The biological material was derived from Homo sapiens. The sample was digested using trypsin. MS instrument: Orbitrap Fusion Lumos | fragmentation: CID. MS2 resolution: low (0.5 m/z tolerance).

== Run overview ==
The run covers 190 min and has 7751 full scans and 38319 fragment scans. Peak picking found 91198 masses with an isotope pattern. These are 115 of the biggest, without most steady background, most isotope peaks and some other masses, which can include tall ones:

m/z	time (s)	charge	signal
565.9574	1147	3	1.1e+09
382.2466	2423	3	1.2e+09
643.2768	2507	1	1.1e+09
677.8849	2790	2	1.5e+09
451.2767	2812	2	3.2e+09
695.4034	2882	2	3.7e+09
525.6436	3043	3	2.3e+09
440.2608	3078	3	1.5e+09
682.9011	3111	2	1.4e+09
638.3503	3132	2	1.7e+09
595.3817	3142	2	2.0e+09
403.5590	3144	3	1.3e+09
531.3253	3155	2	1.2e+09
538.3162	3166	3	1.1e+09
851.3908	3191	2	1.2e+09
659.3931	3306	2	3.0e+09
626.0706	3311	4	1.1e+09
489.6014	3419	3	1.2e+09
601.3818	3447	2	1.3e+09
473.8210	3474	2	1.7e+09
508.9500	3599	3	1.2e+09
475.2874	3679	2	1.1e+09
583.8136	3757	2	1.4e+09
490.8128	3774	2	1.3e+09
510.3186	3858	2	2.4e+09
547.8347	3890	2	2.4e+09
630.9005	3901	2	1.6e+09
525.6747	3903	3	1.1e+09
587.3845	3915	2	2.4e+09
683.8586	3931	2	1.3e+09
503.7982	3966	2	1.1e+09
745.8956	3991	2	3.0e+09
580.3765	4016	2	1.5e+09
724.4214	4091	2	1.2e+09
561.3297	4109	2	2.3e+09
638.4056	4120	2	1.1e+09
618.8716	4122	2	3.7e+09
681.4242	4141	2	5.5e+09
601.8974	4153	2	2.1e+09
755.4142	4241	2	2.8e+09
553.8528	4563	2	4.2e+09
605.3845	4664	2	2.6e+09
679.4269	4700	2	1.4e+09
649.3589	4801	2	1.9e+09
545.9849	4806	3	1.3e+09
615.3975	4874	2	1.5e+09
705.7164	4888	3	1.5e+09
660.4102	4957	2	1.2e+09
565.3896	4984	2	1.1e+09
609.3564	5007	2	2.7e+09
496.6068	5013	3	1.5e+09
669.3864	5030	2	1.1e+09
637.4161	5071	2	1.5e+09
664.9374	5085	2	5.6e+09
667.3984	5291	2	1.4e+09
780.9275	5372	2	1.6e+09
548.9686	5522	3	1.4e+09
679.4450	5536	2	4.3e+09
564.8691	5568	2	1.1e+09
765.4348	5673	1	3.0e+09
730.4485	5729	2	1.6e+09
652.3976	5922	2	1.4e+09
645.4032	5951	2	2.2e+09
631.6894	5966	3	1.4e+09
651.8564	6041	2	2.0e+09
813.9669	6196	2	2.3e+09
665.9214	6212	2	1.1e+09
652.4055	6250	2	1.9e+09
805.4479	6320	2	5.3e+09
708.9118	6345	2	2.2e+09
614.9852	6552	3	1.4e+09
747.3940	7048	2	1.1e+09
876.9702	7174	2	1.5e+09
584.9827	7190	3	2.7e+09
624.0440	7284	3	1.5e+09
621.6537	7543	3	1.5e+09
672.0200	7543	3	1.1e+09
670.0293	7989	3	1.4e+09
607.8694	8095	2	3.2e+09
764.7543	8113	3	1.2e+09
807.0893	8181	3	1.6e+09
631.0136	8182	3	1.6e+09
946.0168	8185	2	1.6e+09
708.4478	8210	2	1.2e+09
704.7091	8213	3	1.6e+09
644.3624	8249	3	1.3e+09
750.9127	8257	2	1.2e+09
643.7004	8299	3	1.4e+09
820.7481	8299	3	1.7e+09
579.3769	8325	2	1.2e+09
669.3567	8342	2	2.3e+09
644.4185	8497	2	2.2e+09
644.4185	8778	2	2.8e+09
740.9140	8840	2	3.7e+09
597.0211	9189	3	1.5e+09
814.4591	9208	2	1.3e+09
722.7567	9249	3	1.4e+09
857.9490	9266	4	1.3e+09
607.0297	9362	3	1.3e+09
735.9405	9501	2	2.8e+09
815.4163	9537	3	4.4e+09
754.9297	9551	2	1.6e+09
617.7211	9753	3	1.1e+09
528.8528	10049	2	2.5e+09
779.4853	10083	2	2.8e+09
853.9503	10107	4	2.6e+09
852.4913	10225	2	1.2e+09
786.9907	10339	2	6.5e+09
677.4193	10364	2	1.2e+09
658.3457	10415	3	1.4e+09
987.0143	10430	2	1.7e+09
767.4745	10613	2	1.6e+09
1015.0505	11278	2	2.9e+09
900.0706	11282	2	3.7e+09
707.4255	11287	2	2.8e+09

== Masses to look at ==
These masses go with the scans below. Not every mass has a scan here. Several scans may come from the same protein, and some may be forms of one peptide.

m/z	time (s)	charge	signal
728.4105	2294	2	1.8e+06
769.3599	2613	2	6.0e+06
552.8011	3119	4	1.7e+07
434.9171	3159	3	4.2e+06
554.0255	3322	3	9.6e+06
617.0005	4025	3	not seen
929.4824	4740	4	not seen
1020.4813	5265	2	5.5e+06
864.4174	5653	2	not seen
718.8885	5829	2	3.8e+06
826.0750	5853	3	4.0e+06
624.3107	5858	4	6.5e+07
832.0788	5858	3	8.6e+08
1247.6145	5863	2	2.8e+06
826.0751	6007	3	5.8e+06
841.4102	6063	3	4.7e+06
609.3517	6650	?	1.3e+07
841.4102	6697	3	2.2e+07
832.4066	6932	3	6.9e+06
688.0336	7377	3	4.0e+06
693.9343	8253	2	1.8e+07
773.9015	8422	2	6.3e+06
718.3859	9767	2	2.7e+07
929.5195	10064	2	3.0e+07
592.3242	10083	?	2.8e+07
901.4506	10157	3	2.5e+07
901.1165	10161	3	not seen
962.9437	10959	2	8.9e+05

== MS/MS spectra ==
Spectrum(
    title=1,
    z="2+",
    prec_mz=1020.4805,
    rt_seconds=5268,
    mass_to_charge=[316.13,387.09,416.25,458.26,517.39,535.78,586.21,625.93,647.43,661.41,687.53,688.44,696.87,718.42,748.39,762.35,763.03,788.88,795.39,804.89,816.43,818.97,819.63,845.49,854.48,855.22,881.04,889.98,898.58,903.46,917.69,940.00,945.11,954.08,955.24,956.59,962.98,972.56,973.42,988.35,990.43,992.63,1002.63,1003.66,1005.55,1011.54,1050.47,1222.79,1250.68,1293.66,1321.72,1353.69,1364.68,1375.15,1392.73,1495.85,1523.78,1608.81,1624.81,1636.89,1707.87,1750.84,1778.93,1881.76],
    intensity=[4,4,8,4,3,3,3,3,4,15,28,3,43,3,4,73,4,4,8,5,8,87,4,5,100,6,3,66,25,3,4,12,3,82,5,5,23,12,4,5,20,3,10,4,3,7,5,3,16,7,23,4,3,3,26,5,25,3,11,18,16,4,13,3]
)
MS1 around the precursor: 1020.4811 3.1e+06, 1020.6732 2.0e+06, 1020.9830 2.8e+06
Explained peaks:
854.48 → b14++
818.97 → b13++
954.08 → b16++
762.35 → b12++
889.98 → b15++
696.87 → b11++
687.53 → b4+
1392.73 → b11+
1523.78 → b12+
1321.72 → b10+
990.43 → b7+
1636.89 → b13+
1250.68 → b9+
1707.87 → b14+
661.41 → b10++
1778.93 → b15+
972.56 → b7-H2O+
1624.81 → y15+
416.25 → b2+
816.43 → b5+
1293.66 → a10+
1011.54 → prec-H2O++
1050.47 → y10+
1495.85 → a12+
1353.69 → y13+
316.13 → y3-NH3+
1750.84 → a15+
688.44 → b4+ iso1
625.93 → b9++
903.46 → b6+
1608.81 → a13+
1364.68 → a11+
517.39 → y5+
Plausible peptides:
1. [+229.1629]-ADRDESSPYAAMLAAQD (0.99)
From: Small ribosomal subunit protein uS11 (RPS14, P62263)

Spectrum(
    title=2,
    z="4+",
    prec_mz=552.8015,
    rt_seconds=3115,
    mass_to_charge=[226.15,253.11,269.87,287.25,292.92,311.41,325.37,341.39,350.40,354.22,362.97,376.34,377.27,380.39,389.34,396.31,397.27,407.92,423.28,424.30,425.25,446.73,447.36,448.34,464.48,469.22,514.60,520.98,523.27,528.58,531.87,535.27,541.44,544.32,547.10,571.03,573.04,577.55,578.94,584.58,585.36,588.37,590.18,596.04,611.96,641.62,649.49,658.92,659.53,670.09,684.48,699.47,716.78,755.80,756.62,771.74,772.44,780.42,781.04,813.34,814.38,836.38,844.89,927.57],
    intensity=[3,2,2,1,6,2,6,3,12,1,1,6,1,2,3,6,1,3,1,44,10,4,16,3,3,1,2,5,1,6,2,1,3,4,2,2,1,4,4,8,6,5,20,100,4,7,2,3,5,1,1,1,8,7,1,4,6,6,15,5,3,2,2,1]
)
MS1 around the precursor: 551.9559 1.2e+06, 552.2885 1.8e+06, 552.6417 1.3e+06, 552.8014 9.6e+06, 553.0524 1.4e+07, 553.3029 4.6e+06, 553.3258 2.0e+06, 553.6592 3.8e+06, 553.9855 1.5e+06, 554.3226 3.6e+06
Explained peaks:
596.04 → y13+++
424.30 → b2+
447.36 → y2+
350.40 → y4++
425.25 → b2+ iso1
376.34 → y1+
780.42 → y11++
396.31 → a2+
446.73 → b6++
577.55 → y8++
658.92 → y9++
448.34 → y2+ iso1
377.27 → y1+ iso1
Plausible peptides:
1. [+229.1629]-GHPQQDYLIIDDHAK[+229.1629] (0.99)
From: Terminal uridylyltransferase 7 (TUT7, Q5VYS8)

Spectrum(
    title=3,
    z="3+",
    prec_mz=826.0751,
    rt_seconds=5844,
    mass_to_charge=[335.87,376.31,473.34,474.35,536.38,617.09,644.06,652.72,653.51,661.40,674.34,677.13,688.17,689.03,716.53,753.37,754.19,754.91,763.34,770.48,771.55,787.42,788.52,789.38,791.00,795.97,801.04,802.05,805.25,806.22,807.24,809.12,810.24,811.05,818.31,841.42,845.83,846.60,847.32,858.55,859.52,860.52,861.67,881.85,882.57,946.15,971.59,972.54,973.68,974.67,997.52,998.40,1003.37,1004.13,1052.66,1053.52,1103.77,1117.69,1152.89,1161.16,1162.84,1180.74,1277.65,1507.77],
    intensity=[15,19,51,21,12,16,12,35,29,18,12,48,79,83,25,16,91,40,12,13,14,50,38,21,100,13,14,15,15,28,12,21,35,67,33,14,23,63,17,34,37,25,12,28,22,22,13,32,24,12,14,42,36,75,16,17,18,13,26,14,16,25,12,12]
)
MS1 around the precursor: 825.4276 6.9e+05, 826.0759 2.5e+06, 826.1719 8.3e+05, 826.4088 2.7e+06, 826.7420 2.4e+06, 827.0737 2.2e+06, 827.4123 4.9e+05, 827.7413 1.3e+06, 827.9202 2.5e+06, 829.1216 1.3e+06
Explained peaks:
688.17 → b11++
473.34 → y4+
787.42 → y7+
652.72 → b10++
810.24 → b13++
858.55 → y8+
972.54 → b7+
716.53 → y6+
973.68 → b7+ iso1
845.83 → b14++
474.35 → y4+ iso1
753.37 → b12++ or y14++
617.09 → b9++
801.04 → b13-H2O++
841.42 → y8-NH3+
770.48 → y7-NH3+ or a5+
971.59 → y9+
536.38 → b3-H2O+
Plausible peptides:
1. [+229.1629]-AD[-18.0106]RDESSPYAAMLAAQDVAQR (0.25)
2. [+229.1629]-ADRD[-18.0106]ESSPYAAMLAAQDVAQR (0.20)
3. [+229.1629]-ADRDES[-18.0106]SPYAAMLAAQDVAQR (0.10)
4. [+229.1629]-ADRDESS[-18.0106]PYAAMLAAQDVAQR (0.10)
5. something unlisted (0.35)
The peaks do not settle the modification site.
From: Small ribosomal subunit protein uS11 (RPS14, P62263), if the peptide is right

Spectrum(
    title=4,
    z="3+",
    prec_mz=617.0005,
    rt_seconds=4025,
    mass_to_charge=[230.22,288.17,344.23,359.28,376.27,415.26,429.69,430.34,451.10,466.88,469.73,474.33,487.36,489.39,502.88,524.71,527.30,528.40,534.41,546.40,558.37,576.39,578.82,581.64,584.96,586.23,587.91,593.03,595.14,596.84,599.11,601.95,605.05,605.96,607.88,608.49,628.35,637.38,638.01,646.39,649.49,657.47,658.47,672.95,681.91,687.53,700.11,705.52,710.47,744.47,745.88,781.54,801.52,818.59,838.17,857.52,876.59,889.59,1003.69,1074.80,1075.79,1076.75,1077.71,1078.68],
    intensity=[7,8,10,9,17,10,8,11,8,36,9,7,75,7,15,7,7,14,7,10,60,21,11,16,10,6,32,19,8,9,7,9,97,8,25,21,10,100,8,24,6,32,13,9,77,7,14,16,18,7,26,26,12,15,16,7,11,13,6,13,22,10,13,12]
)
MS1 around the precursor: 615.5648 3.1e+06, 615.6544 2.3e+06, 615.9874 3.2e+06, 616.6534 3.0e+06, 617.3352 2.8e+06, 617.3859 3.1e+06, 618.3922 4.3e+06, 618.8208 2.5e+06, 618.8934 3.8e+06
Explained peaks:
681.91 → b12++
487.36 → y5+
558.37 → y6+
587.91 → b10-H2O++
657.47 → y7+
781.54 → b15++
745.88 → b14++ or y16++
646.39 → b4+ or b11++
710.47 → b13++
838.17 → b16++
502.88 → b8++
658.47 → y7+ iso1
430.34 → y4+
876.59 → b6+
546.40 → b9++
628.35 → b4-H2O+
359.28 → y3+ or b1+
672.95 → b12-H2O++
596.84 → b10++
288.17 → y2+
Plausible peptides:
1. [+229.1629]-ELSSTEAGSTVAGAALR (0.99)
From: FK506-binding protein 15 (FKBP15, Q5T1M5)

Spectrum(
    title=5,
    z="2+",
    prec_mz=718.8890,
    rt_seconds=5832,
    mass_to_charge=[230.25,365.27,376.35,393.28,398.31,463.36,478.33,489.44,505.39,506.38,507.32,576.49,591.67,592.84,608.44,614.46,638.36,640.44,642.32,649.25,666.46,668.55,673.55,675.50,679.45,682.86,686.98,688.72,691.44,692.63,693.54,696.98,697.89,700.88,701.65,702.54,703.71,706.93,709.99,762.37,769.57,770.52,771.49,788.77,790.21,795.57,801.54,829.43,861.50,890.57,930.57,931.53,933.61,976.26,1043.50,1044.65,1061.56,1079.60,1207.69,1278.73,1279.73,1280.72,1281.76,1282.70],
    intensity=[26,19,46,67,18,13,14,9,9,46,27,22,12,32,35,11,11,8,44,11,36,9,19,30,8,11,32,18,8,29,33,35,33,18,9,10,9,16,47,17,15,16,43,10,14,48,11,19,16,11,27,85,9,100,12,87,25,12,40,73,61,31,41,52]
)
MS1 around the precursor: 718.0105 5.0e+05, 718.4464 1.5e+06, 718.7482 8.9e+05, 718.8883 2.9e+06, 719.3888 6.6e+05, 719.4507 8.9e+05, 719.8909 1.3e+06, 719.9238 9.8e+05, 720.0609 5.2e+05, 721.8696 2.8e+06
Explained peaks:
1044.65 → y6+
931.53 → y5+
393.28 → b1+
709.99 → prec-H2O++
506.38 → b2+
376.35 → y1+
771.49 → y4+
666.46 → b3+
608.44 → y3+
930.57 → b5+
1061.56 → b6+
365.27 → a1+
829.43 → b4+
478.33 → a2+
1043.50 → b6-H2O+
638.36 → a3+
Plausible peptides:
1. [+229.1629]-YLC[+57.0215]YTMK[+229.1629] (0.99)
From: Terminal uridylyltransferase 7 (TUT7, Q5VYS8)

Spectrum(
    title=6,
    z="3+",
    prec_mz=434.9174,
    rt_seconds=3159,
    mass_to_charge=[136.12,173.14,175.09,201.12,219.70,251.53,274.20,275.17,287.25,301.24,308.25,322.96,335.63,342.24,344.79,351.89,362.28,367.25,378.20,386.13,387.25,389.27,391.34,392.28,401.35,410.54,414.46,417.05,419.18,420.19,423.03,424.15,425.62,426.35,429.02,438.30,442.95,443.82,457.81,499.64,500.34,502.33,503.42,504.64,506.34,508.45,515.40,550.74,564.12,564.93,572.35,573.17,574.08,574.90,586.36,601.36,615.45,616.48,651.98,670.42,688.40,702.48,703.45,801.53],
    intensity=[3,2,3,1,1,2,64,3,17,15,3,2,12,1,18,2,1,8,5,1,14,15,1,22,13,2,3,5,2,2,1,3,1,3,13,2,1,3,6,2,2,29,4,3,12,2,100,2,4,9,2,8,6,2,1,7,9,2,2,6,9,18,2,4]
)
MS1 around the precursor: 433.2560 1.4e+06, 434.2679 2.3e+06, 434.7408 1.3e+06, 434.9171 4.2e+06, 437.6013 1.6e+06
Explained peaks:
515.40 → b7++
274.20 → y2+
502.33 → y4+
392.28 → b5-H2O++
702.48 → y6+
344.79 → b4++
301.24 → b3++
389.27 → y3+
401.35 → b5++
429.02 → prec-H2O+++
335.63 → b4-H2O++
506.34 → b7-H2O++
615.45 → y5+
564.93 → b8++
688.40 → b4+
367.25 → b1+
601.36 → b3+
670.42 → b4-H2O+
457.81 → b6++
801.53 → b5+
503.42 → y4+ iso1
308.25 → y5++
136.12 → immonium Y
175.09 → y1+
703.45 → y6+ iso1
616.48 → y5+ iso1
Plausible peptides:
1. [+229.1629]-HAYSILDVR (0.99)
From: Calpain-15 (CAPN15, O75808)

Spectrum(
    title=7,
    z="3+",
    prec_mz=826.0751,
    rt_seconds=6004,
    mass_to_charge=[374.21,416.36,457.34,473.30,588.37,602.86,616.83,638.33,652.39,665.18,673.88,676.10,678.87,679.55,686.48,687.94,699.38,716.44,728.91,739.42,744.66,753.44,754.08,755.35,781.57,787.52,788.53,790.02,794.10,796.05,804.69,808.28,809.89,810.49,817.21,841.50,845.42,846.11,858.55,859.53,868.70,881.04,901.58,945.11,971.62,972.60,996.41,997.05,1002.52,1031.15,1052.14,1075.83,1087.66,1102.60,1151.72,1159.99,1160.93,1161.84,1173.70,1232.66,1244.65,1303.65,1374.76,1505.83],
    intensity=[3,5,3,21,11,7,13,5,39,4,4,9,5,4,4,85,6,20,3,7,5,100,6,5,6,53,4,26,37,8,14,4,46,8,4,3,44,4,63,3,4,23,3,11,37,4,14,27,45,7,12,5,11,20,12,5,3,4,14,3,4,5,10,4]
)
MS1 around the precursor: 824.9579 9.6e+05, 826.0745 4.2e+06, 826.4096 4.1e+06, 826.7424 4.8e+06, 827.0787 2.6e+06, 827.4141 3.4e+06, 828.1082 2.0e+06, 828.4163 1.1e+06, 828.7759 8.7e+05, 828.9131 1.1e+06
Explained peaks:
687.94 → b11++
858.55 → y8+
787.52 → y7+
809.89 → b13++
1002.52 → b17++
845.42 → b14++
652.39 → b10++
971.62 → y9+
881.04 → b15++
473.30 → y4+
716.44 → y6+
1102.60 → y10+
1173.70 → y11+
616.83 → b9++
1151.72 → b20++
1052.14 → b18++
588.37 → y5+
945.11 → b16++
1087.66 → b19++
1374.76 → b11+
1031.15 → y19++
699.38 → y6-NH3+
416.36 → b2+
678.87 → b11-H2O++
1303.65 → b10+
1244.65 → y12+
788.53 → y7+ iso1
1505.83 → b12+
841.50 → y8-NH3+
1232.66 → b9+
859.53 → y8+ iso1
374.21 → y3+
Plausible peptides:
1. [+229.1629]-ADRD[-18.0106]ESSPYAAMLAAQDVAQR (0.50)
2. [+229.1629]-ADRDE[-18.0106]SSPYAAMLAAQDVAQR (0.15)
3. [+229.1629]-ADRDES[-18.0106]SPYAAMLAAQDVAQR (0.15)
4. [+229.1629]-AD[-18.0106]RDESSPYAAMLAAQDVAQR (0.05)
5. something unlisted (0.15)
The peaks do not settle the modification site.
From: Small ribosomal subunit protein uS11 (RPS14, P62263)

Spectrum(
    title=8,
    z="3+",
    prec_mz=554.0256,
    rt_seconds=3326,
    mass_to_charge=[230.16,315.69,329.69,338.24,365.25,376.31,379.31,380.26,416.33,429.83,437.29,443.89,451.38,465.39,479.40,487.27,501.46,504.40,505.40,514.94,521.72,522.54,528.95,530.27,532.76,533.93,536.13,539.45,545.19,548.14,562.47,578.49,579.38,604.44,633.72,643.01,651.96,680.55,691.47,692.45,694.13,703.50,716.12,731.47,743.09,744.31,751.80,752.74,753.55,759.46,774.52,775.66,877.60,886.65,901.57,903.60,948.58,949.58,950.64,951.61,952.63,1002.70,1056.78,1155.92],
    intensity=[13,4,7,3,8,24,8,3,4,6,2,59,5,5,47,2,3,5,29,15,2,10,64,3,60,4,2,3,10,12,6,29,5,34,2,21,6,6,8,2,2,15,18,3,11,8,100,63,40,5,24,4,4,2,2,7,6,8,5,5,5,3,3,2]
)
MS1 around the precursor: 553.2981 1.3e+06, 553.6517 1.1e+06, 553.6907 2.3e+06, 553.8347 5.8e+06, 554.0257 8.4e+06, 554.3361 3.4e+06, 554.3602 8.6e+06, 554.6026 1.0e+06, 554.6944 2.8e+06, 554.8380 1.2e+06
Explained peaks:
528.95 → b6++
443.89 → b4++
479.40 → b5++
604.44 → y3+
578.49 → b7++
505.40 → y2+
774.52 → y5+
376.31 → y1+
643.01 → b8++
703.50 → y4+
548.14 → prec-H2O+++
903.60 → y6+
680.55 → y8++
775.66 → y5+ iso1
1056.78 → b6+
1002.70 → y7+
886.65 → b4+
1155.92 → b7+
Plausible peptides:
1. [+229.1629]-AK[+229.1629]VEAVVEK[+229.1629] (0.99)
From: Bifunctional polynucleotide phosphatase/kinase (PNKP, Q96T60)

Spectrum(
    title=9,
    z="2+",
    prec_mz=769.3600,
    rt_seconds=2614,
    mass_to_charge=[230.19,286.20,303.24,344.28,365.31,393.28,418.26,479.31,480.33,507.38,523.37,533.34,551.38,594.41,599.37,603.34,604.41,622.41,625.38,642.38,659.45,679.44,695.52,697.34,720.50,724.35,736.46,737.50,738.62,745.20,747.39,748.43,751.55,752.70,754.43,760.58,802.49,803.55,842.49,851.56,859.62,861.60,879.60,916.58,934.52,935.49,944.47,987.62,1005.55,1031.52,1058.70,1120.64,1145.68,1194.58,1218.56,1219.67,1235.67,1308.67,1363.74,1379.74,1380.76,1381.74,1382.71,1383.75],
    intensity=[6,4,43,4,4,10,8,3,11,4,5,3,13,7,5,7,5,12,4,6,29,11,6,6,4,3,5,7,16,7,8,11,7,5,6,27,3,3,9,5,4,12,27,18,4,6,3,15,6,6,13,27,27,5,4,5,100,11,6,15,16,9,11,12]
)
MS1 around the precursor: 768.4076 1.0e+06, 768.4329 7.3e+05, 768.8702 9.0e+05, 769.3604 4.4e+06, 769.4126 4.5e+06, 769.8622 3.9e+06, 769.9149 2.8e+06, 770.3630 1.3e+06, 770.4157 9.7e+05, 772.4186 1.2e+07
Explained peaks:
1235.67 → b8+
303.24 → y2+
1120.64 → b7+
760.58 → prec-H2O++
987.62 → b6-H2O+
679.44 → y5-NH3+
842.49 → b5+
418.26 → y3+
594.41 → b3+
1005.55 → b6+
1363.74 → b9+
695.52 → b4+
1031.52 → y8+
1194.58 → y9+
344.28 → b1+
286.20 → y2-NH3+
507.38 → b2+
1218.56 → b8-NH3+
479.31 → a2+
944.47 → y7+
533.34 → y4+
Plausible peptides:
1. [+229.1629]-NYSTFYDDQR (0.99)
From: FK506-binding protein 15 (FKBP15, Q5T1M5)

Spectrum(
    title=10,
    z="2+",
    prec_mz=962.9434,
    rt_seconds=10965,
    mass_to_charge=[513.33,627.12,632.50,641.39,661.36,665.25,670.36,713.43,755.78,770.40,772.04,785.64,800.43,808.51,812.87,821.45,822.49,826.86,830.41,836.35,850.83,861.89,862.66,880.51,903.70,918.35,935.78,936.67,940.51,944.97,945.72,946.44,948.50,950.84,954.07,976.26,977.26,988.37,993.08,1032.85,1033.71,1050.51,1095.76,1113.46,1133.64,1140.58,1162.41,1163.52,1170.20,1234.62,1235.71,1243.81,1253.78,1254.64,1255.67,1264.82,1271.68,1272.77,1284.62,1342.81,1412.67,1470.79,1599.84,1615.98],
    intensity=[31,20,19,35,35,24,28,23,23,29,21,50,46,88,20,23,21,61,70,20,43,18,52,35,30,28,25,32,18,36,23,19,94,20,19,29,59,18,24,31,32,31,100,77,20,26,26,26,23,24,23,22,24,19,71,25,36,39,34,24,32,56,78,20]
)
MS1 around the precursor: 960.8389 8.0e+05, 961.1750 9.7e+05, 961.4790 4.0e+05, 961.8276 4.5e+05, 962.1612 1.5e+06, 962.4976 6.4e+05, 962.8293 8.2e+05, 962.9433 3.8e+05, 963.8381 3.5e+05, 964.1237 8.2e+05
Explained peaks:
1095.76 → b8+
948.50 → b7+
1599.84 → b12+
1255.67 → b9+
830.41 → y6+
977.26 → y7+
1470.79 → b11+
785.64 → b6+
641.39 → b4+
1284.62 → y10+
1412.67 → y11+
513.33 → b3+
670.36 → y5+
1140.58 → y8+
1342.81 → b10+
954.07 → prec-H2O++
Plausible peptides:
1. [+229.1629]-LGIQGSYFC[+57.0215]SQEC[+57.0215]F (0.99)
From: Methionine aminopeptidase 1 (METAP1, P53582)

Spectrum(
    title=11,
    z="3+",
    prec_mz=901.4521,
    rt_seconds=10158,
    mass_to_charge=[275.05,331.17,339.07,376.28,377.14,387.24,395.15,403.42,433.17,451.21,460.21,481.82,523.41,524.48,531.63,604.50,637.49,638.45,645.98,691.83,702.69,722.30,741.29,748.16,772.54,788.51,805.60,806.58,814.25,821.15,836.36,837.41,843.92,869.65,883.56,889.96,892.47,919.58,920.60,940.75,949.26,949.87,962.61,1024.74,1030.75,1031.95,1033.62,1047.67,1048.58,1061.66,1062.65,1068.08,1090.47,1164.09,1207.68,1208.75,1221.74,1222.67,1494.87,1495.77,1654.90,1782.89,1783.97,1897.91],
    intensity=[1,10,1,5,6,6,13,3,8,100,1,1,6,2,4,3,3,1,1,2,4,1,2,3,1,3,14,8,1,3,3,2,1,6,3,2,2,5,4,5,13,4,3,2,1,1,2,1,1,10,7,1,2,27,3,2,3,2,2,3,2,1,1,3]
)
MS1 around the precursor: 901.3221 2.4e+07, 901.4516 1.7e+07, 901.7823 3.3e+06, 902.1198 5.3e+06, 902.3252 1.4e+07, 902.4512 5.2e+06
Explained peaks:
805.60 → y5+
949.26 → b14++
1061.66 → b8+
806.58 → y5+ iso1
1062.65 → b8+ iso1
523.41 → y2+
376.28 → y1+
919.58 → y6+
821.15 → y11++
637.49 → y3+
962.61 → b7+
1221.74 → b9+
604.50 → y8++
788.51 → y5-NH3+
403.42 → y5++
748.16 → b11++
1207.68 → y8+
1222.67 → b9+ iso1
1208.75 → y8+ iso1
1494.87 → b11+
1654.90 → b12+
524.48 → y2+ iso1
638.45 → y3+ iso1
1783.97 → b13+ iso1
1047.67 → y7+
1782.89 → b13+
Plausible peptides:
1. [+229.1629]-ALSTSC[+57.0215]LVC[+57.0215]C[+57.0215]LC[+57.0215]QNPANFK[+229.1629] picked at isotope +1 (0.45)
2. [+229.1629]-ALSTSC[+57.0215]LVC[+57.0215]C[+57.0215]LC[+57.0215]Q[+0.9840]NPANFK[+229.1629] (0.35)
3. [+229.1629]-ALSTSC[+57.0215]LVC[+57.0215]C[+57.0215]LC[+57.0215]QN[+0.9840]PANFK[+229.1629] (0.15)
Either deamidation, or the instrument picked a heavier isotope.
From: Retinoic acid-induced protein 1 (RAI1, Q7Z5J4)

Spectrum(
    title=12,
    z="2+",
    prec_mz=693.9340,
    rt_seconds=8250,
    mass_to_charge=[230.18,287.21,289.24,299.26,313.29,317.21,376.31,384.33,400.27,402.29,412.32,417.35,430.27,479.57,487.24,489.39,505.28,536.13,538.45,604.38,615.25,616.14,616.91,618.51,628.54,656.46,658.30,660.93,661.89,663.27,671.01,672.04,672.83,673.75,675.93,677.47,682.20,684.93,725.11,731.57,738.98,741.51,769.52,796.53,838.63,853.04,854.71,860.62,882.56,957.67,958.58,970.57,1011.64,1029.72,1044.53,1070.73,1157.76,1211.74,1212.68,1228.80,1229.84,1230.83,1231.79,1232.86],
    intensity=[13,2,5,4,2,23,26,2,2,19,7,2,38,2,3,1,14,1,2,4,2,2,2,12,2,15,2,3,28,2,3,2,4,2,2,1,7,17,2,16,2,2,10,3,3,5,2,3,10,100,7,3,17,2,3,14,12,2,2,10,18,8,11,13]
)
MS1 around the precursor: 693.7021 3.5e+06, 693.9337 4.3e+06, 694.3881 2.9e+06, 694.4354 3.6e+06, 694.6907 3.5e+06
Explained peaks:
957.67 → y6+
430.27 → b2+
376.31 → y1+
317.21 → b1+
402.29 → a2+
684.93 → prec-H2O++
1011.64 → b7+
731.57 → y4+
656.46 → b4+
505.28 → y2+
1070.73 → y7+
618.51 → y3+
769.52 → b5+
882.56 → b6+
412.32 → b2-H2O+
958.58 → y6+ iso1
289.24 → a1+
860.62 → y5+
741.51 → a5+
Plausible peptides:
1. [+229.1629]-SLPELLEK[+229.1629] (0.99)
From: Sec1 family domain-containing protein 1 (SCFD1, Q8WVM8)

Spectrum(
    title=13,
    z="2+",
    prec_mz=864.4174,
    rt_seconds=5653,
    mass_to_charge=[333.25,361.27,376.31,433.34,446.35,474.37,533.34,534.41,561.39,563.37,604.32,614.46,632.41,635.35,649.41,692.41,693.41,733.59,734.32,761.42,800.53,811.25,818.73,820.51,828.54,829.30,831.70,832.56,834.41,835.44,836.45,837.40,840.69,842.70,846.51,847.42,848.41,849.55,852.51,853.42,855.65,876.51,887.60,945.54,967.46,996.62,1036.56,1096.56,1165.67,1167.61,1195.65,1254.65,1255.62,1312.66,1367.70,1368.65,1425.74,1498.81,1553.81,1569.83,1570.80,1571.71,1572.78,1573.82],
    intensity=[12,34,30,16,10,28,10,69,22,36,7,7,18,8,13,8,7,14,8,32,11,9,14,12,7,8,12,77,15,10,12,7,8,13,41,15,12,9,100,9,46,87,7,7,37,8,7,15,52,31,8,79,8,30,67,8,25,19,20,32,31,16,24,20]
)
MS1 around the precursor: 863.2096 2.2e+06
Explained peaks:
852.51 → y6+
876.51 → b6+
1254.65 → y10+
1367.70 → y11+
1165.67 → b8+
855.65 → prec-H2O++
967.46 → y7+
563.37 → y4+
361.27 → b1+
761.42 → b5+
1167.61 → y9+
1312.66 → b9+
474.37 → b2+
1425.74 → b10+
561.39 → b3+
1553.81 → b11+
632.41 → b4+
834.41 → y6-H2O+
1096.56 → y8+
333.25 → a1+
533.34 → a3+
446.35 → a2+
853.42 → y6+ iso1
1255.62 → y10+ iso1
1368.65 → y11+ iso1
692.41 → y5+
1036.56 → b7+
614.46 → b4-H2O+
604.32 → a4+
Plausible peptides:
1. [+229.1629]-MISAEDC[+57.0215]EFIQR (0.99)
From: V-type proton ATPase subunit H (ATP6V1H, Q9UI12)

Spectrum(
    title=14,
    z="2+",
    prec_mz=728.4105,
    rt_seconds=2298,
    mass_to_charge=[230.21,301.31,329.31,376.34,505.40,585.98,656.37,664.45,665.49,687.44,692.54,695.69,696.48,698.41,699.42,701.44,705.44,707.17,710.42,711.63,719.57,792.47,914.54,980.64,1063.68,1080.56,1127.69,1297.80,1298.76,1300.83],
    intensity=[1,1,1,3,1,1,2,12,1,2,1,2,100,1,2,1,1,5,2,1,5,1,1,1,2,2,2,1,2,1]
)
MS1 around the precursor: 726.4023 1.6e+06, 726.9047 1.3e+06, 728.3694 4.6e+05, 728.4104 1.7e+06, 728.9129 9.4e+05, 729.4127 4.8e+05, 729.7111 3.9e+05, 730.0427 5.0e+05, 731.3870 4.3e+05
Explained peaks:
664.45 → b4+
719.57 → prec-H2O++
376.34 → y1+
1080.56 → b8+
1063.68 → b8-NH3+
687.44 → y4-H2O+
505.40 → y2+
329.31 → b1+
301.31 → a1+
665.49 → b4+ iso1
Plausible peptides:
1. [+229.1629]-VM[+15.9949]STSSLEK[+229.1629] (0.99)
From: CASP8-associated protein 2 (CASP8AP2, Q9UKL3)

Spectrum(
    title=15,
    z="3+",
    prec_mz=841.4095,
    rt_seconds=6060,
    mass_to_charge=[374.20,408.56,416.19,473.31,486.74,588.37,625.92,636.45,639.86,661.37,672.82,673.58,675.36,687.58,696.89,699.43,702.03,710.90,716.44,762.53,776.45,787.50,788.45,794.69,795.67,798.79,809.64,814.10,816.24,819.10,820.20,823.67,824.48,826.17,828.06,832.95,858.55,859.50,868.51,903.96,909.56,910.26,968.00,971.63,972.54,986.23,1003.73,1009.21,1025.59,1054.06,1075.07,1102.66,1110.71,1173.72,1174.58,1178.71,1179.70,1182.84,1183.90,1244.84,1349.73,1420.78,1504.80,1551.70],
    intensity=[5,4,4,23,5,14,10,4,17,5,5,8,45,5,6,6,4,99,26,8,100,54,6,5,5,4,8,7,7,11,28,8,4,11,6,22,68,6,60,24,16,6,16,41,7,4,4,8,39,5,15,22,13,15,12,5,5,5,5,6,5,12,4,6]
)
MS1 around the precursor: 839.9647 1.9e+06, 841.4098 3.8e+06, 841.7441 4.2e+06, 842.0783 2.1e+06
Explained peaks:
776.45 → b12++
710.90 → b11++
858.55 → y8+
868.51 → b14++
787.50 → y7+
675.36 → b10++
971.63 → y9+
1025.59 → b17++
716.44 → y6+
903.96 → b15++
473.31 → y4+
1102.66 → y10+
832.95 → b13++
639.86 → b9++
968.00 → b16++
909.56 → y17-H2O++
1173.72 → y11+
1075.07 → b18++
588.37 → y5+
1110.71 → b19++
1420.78 → b11+
972.54 → y9+ iso1
1551.70 → b12+
699.43 → y6-NH3+
1244.84 → y12+
687.58 → b4+
1349.73 → b10+
374.20 → y3+
1054.06 → y19++
702.03 → b11-H2O++
416.19 → b2+
1504.80 → y14+
Plausible peptides:
1. [+229.1629]-ADRDESS[+27.9949]PYAAMLAAQDVAQR (0.40)
2. [+229.1629]-ADRDES[+27.9949]SPYAAMLAAQDVAQR (0.40)
3. something unlisted (0.20)
The peaks do not settle the modification site.
From: Small ribosomal subunit protein uS11 (RPS14, P62263)

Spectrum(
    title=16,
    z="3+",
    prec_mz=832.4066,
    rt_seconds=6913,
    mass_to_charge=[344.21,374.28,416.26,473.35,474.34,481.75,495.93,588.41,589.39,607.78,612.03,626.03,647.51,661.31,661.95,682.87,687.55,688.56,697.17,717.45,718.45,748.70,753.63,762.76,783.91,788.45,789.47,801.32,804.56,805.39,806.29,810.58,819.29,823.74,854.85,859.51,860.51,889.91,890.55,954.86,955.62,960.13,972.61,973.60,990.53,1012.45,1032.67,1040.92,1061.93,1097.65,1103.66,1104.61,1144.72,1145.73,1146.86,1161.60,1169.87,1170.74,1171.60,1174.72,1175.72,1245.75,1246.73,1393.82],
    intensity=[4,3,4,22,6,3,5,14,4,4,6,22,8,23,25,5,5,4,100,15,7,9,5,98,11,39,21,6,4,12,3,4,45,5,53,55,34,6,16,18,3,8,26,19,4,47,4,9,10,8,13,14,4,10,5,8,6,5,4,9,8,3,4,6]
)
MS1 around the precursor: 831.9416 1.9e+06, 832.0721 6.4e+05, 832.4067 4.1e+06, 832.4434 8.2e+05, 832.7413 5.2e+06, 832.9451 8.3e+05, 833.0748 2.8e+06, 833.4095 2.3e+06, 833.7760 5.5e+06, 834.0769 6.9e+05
Compared with scan 1, the neutral mass is about 455.25 Da heavier. The peaks in common include scan 1's b4+, b7+, b9++, b10++, b11++, b12++, b13++ and b14++. Moved by the same mass: that scan's y5+ to 972.61 (y9+ here).
Explained peaks:
697.17 → b11++
762.76 → b12++
859.51 → y8+
854.85 → b14++
1012.45 → b17++
819.29 → b13++
788.45 → y7+
860.51 → y8+ iso1
972.61 → y9+
661.31 → b10++
626.03 → b9++
473.35 → y4+
789.47 → y7+ iso1
973.60 → y9+ iso1
954.86 → b16++
717.45 → y6+
588.41 → y5+
1103.66 → y10+
1061.93 → b18++
1174.72 → y11+
1040.92 → y19++
1175.72 → y11+ iso1
718.45 → y6+ iso1
474.34 → y4+ iso1
687.55 → b4+
495.93 → b7++
589.39 → y5+ iso1
344.21 → b4++
416.26 → b2+
990.53 → b7+
1245.75 → y12+
374.28 → y3+
Plausible peptides:
1. [+229.1629]-ADRDESSPYAAMLAAQ[+0.9840]DVAQR (0.98)
From: Small ribosomal subunit protein uS11 (RPS14, P62263)

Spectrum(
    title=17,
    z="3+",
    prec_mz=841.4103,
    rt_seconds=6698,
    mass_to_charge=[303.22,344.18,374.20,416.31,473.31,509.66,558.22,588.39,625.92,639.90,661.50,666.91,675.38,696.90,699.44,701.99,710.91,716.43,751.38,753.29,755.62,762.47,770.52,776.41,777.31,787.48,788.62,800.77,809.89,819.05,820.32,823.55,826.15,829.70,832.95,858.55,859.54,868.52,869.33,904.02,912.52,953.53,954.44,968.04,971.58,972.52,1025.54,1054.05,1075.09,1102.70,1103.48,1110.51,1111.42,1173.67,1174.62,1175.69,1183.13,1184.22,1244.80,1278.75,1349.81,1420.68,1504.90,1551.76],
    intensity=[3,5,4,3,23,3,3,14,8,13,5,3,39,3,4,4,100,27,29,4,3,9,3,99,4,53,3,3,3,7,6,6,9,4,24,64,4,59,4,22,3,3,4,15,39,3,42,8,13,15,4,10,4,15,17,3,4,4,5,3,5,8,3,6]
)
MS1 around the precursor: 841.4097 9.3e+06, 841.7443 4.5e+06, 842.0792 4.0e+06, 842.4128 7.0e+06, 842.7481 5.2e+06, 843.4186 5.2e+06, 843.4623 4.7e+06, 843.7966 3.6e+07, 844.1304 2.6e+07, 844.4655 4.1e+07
Explained peaks:
710.91 → b11++
776.41 → b12++
858.55 → y8+
868.52 → b14++
787.48 → y7+
1025.54 → b17++
675.38 → b10++
971.58 → y9+
716.43 → y6+
832.95 → b13++
473.31 → y4+
904.02 → b15++
1174.62 → b20++
1173.67 → y11+
1102.70 → y10+ or y20-H2O++
968.04 → b16++
588.39 → y5+
639.90 → b9++
1075.09 → b18++
1110.51 → b19++
1054.05 → y19++
1420.68 → b11+
1551.76 → b12+
1244.80 → y12+
344.18 → b4++
1349.81 → b10+
374.20 → y3+
699.44 → y6-NH3+
701.99 → b11-H2O++
953.53 → y9-H2O+
416.31 → b2+
1278.75 → b9+
770.52 → y7-NH3+
303.22 → y2+
1504.90 → y14+
558.22 → b8++
788.62 → y7+ iso1
972.52 → y9+ iso1
Plausible peptides:
1. [+229.1629]-ADRDES[+27.9949]SPYAAMLAAQDVAQR (0.45)
2. [+229.1629]-ADRDESS[+27.9949]PYAAMLAAQDVAQR (0.45)
The peaks do not settle the modification site.
From: Small ribosomal subunit protein uS11 (RPS14, P62263)

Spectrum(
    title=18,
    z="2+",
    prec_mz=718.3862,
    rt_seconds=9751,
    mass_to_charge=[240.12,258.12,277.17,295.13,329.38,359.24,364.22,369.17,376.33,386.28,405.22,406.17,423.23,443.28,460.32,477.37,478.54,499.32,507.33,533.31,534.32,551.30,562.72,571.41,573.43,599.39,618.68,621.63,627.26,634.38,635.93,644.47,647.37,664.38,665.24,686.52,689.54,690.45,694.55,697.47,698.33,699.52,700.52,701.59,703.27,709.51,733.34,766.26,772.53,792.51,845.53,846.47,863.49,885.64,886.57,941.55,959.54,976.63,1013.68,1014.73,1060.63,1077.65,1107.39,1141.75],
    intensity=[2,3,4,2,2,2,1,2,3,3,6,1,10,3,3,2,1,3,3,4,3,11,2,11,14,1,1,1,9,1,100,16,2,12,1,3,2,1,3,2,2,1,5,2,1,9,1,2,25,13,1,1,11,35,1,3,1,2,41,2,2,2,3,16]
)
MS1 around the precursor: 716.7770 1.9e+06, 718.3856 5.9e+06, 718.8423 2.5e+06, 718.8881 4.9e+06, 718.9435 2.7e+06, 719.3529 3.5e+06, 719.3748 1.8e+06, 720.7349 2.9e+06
Explained peaks:
1013.68 → b7+
885.64 → b6+
772.53 → b5+
1141.75 → b8+
644.47 → b4+
573.43 → b3+
792.51 → y6+
664.38 → y5+
863.49 → y7+
551.30 → y4+
423.23 → y3+
709.51 → prec-H2O++
405.22 → y3-H2O+
277.17 → y2-H2O+
533.31 → y4-H2O+
443.28 → b2-NH3+
460.32 → b2+
295.13 → y2+
1060.63 → y9-NH3+
1014.73 → b7+ iso1
665.24 → y5+ iso1
886.57 → b6+ iso1
Plausible peptides:
1. [+229.1629]-ETLAQLQQEF (0.99)
From: Prefoldin subunit 6 (PFDN6, O15212)

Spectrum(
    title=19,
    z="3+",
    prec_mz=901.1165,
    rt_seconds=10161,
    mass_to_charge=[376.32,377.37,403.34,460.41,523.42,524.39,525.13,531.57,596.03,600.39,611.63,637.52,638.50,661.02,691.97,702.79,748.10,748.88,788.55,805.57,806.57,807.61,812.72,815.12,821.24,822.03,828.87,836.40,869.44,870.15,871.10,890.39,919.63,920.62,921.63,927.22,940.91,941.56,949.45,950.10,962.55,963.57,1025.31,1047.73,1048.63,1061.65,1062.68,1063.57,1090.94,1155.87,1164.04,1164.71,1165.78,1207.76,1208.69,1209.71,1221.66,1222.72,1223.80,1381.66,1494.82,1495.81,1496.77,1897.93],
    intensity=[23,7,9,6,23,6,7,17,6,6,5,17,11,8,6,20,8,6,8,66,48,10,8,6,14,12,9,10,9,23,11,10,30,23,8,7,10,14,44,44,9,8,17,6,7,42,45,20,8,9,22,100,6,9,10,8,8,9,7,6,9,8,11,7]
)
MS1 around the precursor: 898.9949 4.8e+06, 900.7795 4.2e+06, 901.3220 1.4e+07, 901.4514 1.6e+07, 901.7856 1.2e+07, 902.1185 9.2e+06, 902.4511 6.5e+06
Explained peaks:
805.57 → y5+
1061.65 → b8+
919.63 → y6+
523.42 → y2+
376.32 → y1+
920.62 → y6+ iso1
531.57 → b8++
637.52 → y3+
821.24 → y11++
1494.82 → b11+
403.34 → y5++
962.55 → b7+
1207.76 → y8+
748.10 → b11++
788.55 → y5-NH3+
1495.81 → b11+ iso1
661.02 → y9++
1221.66 → b9+
377.37 → y1+ iso1
927.22 → y13++
1381.66 → b10+
460.41 → y6++
1047.73 → y7+
611.63 → b9++
Plausible peptides:
1. [+229.1629]-ALSTSC[+57.0215]LVC[+57.0215]C[+57.0215]LC[+57.0215]QNPANFK[+229.1629] (0.99)
From: Retinoic acid-induced protein 1 (RAI1, Q7Z5J4)

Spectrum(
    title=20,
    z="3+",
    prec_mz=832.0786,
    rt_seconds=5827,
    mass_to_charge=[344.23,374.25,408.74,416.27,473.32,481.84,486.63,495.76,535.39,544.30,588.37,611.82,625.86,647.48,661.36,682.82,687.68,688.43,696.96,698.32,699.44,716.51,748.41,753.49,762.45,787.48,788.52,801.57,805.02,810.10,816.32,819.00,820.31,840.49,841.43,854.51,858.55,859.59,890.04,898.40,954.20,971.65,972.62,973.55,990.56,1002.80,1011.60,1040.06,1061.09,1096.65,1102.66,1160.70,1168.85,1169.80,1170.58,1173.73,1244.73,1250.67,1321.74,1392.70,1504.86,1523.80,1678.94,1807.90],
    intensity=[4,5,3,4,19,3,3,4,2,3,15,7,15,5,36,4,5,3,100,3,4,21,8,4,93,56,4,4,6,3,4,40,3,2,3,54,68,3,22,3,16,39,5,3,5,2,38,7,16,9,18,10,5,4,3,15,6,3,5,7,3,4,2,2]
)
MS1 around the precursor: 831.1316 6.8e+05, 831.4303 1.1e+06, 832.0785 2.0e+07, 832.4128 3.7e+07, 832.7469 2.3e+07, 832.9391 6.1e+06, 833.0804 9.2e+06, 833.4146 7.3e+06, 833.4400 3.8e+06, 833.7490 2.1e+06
Compared with scan 16, this peptide measures about 0.98 Da lighter. The peaks in common include scan 16's b10++, b11++, b12++, b13++, b14++, y3+, y4+ and y5+.
Explained peaks:
696.96 → b11++
762.45 → b12++
858.55 → y8+
787.48 → y7+
854.51 → b14++
819.00 → b13++
971.65 → y9+
1011.60 → b17++
661.36 → b10++
890.04 → b15++
716.51 → y6+
473.32 → y4+
1102.66 → y10+
954.20 → b16++
1061.09 → b18++
1173.73 → y11+
588.37 → y5+
625.86 → b9++
1160.70 → b20++
1096.65 → b19++
1040.06 → y19++
1392.70 → b11+
1244.73 → y12+
990.56 → b7+
374.25 → y3+
1321.74 → b10+
495.76 → b7++
1523.80 → b12+
344.23 → b4++
699.44 → y6-NH3+
416.27 → b2+
408.74 → b5++
1504.86 → y14+
810.10 → b13-H2O++
859.59 → y8+ iso1
1250.67 → b9+
841.43 → y8-NH3+
1807.90 → y17+
840.49 → y8-H2O+
1678.94 → y16+
Plausible peptides:
1. [+229.1629]-ADRDESSPYAAMLAAQDVAQR (0.99)
From: Small ribosomal subunit protein uS11 (RPS14, P62263)

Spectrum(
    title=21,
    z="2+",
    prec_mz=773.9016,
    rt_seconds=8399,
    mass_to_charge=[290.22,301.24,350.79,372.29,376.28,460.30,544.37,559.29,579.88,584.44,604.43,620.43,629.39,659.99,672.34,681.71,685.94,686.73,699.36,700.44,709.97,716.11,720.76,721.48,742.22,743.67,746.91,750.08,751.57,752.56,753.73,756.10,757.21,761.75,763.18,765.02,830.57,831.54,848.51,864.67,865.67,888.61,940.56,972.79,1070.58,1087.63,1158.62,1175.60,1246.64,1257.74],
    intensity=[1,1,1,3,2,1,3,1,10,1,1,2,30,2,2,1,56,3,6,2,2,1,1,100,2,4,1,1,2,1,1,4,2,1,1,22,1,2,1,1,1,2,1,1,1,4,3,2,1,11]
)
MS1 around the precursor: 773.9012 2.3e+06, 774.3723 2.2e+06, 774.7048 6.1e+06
Explained peaks:
765.02 → prec-H2O++
1257.74 → b11+
699.36 → b5+
1087.63 → b9+
1158.62 → b10+
372.29 → b2+
1175.60 → y12+
700.44 → b5+ iso1
Plausible peptides:
1. [+229.1629]-AAPDDPSGFAVLAS (0.99)
From: Sedoheptulokinase (SHPK, Q9UHJ6)

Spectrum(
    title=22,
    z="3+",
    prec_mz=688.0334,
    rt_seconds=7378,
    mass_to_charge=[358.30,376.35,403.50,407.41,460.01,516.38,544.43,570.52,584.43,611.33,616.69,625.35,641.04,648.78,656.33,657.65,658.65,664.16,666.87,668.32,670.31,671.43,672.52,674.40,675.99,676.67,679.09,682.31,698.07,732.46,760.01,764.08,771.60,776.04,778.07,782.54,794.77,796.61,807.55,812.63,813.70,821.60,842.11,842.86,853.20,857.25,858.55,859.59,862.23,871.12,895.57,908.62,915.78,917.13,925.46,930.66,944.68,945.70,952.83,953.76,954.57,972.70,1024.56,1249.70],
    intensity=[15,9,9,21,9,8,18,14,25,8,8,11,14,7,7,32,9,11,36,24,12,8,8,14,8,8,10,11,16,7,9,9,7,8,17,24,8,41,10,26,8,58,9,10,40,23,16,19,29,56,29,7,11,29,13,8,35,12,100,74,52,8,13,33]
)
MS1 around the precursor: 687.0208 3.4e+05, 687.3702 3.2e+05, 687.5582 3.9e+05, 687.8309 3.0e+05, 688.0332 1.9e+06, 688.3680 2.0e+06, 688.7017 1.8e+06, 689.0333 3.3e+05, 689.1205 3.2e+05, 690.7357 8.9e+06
Explained peaks:
821.60 → b11++
871.12 → b12++
796.61 → b4-NH3+
853.20 → y13++
944.68 → b13++
1249.70 → y10+
657.65 → b3+
862.23 → b12-H2O++
895.57 → y7+
812.63 → b11-H2O++
584.43 → b7++
668.32 → y5+
782.54 → y6+
407.41 → b4++
544.43 → b2+
778.07 → b10++
698.07 → b9++
358.30 → b1+
641.04 → b8++
1024.56 → y8+
682.31 → prec-H2O+++
625.35 → y10++
760.01 → y12++
658.65 → b3+ iso1
516.38 → a2+
Plausible peptides:
1. [+229.1629]-QWLRPQEINC[+57.0215]SVFR (0.99)
From: Calpain-15 (CAPN15, O75808)

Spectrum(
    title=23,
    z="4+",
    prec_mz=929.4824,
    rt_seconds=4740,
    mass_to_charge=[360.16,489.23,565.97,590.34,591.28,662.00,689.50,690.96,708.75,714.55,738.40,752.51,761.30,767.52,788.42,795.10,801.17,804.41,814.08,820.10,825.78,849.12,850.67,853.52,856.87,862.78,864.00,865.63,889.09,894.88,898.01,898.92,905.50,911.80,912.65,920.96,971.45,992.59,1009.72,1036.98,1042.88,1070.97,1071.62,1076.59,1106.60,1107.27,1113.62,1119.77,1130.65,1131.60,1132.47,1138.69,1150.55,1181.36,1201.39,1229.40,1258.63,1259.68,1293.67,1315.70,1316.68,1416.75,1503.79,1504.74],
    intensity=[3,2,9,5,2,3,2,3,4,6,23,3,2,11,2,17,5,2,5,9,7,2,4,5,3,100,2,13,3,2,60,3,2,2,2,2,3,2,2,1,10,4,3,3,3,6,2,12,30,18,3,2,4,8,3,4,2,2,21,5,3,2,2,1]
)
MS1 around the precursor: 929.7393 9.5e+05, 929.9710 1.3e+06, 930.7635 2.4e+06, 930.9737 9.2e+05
Explained peaks:
862.78 → y19+++
738.40 → y15+++
767.52 → y16+++
820.10 → y18+++
801.17 → y10++
1150.55 → y16++
856.87 → b17-H2O++
1106.60 → b21++
1201.39 → y29+++
1503.79 → y9+
1504.74 → y9+ iso1
Plausible peptides:
1. [+42.0106]-AGLLAPPYGVM[+15.9949]ETGSNNDRIPDK[+229.1629]ENVPSEK[+229.1629] (0.75)
2. something unlisted (0.25)
From: Isoform 5 of Rap guanine nucleotide exchange factor 4 (RAPGEF4, Q8WZA2-5), if the peptide is right

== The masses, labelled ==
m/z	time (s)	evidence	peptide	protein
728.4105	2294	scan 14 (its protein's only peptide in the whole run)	[+229.1629]-VM[+15.9949]STSSLEK[+229.1629]	CASP8AP2 (rests on one peptide)
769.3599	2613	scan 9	[+229.1629]-NYSTFYDDQR	FKBP15
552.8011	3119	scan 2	[+229.1629]-GHPQQDYLIIDDHAK[+229.1629]	TUT7
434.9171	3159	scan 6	[+229.1629]-HAYSILDVR	CAPN15
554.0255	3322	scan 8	[+229.1629]-AK[+229.1629]VEAVVEK[+229.1629]	PNKP
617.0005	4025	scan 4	[+229.1629]-ELSSTEAGSTVAGAALR	FKBP15
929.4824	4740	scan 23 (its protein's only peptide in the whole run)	[+42.0106]-AGLLAPPYGVM[+15.9949]ETGSNNDRIPDK[+229.1629]ENVPSEK[+229.1629] (uncertain)	RAPGEF4, if the peptide is right (rests on one peptide)
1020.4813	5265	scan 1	[+229.1629]-ADRDESSPYAAMLAAQD	RPS14
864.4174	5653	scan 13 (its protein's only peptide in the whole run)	[+229.1629]-MISAEDC[+57.0215]EFIQR	ATP6V1H (rests on one peptide)
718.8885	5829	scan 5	[+229.1629]-YLC[+57.0215]YTMK[+229.1629]	TUT7
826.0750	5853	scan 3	[+229.1629]-AD[-18.0106]RDESSPYAAMLAAQDVAQR (only a guess)	RPS14, if the peptide is right
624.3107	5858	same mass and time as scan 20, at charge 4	[+229.1629]-ADRDESSPYAAMLAAQDVAQR	RPS14
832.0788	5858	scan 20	[+229.1629]-ADRDESSPYAAMLAAQDVAQR	RPS14
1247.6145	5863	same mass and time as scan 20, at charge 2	[+229.1629]-ADRDESSPYAAMLAAQDVAQR	RPS14
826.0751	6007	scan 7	[+229.1629]-ADRD[-18.0106]ESSPYAAMLAAQDVAQR (site uncertain)	RPS14
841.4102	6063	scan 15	[+229.1629]-ADRDESS[+27.9949]PYAAMLAAQDVAQR (site uncertain)	RPS14
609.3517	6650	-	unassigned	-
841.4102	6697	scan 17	[+229.1629]-ADRDES[+27.9949]SPYAAMLAAQDVAQR (site uncertain)	RPS14
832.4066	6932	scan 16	[+229.1629]-ADRDESSPYAAMLAAQ[+0.9840]DVAQR	RPS14
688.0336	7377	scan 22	[+229.1629]-QWLRPQEINC[+57.0215]SVFR	CAPN15
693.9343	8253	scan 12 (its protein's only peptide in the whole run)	[+229.1629]-SLPELLEK[+229.1629]	SCFD1 (rests on one peptide)
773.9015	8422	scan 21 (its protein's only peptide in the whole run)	[+229.1629]-AAPDDPSGFAVLAS	SHPK (rests on one peptide)
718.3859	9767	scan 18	[+229.1629]-ETLAQLQQEF	PFDN6
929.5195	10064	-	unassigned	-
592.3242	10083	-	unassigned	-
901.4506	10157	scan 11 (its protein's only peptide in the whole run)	[+229.1629]-ALSTSC[+57.0215]LVC[+57.0215]C[+57.0215]LC[+57.0215]QNPANFK[+229.1629] picked at isotope +1 (uncertain)	RAI1 (rests on one peptide)
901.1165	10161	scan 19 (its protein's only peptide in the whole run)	[+229.1629]-ALSTSC[+57.0215]LVC[+57.0215]C[+57.0215]LC[+57.0215]QNPANFK[+229.1629]	RAI1 (rests on one peptide)
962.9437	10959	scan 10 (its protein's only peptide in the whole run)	[+229.1629]-LGIQGSYFC[+57.0215]SQEC[+57.0215]F	METAP1 (rests on one peptide)

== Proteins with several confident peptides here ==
- Scans 1, 7, 15, 16, 17 and 20: 2 peptides of Small ribosomal subunit protein uS11 (RPS14, P62263). These scans cover residues 64-84 of its 151 residues. Scan 3 may belong here too.
- Scans 2 and 5: 2 peptides of Terminal uridylyltransferase 7 (TUT7, Q5VYS8). These scans cover residues 27-41 and 1146-1152 of its 1495 residues.
- Scans 4 and 9: 2 peptides of FK506-binding protein 15 (FKBP15, Q5T1M5). These scans cover residues 138-147 and 1137-1153 of its 1219 residues.
- Scans 6 and 22: 2 peptides of Calpain-15 (CAPN15, O75808). These scans cover residues 514-527 and 717-725 of its 1086 residues.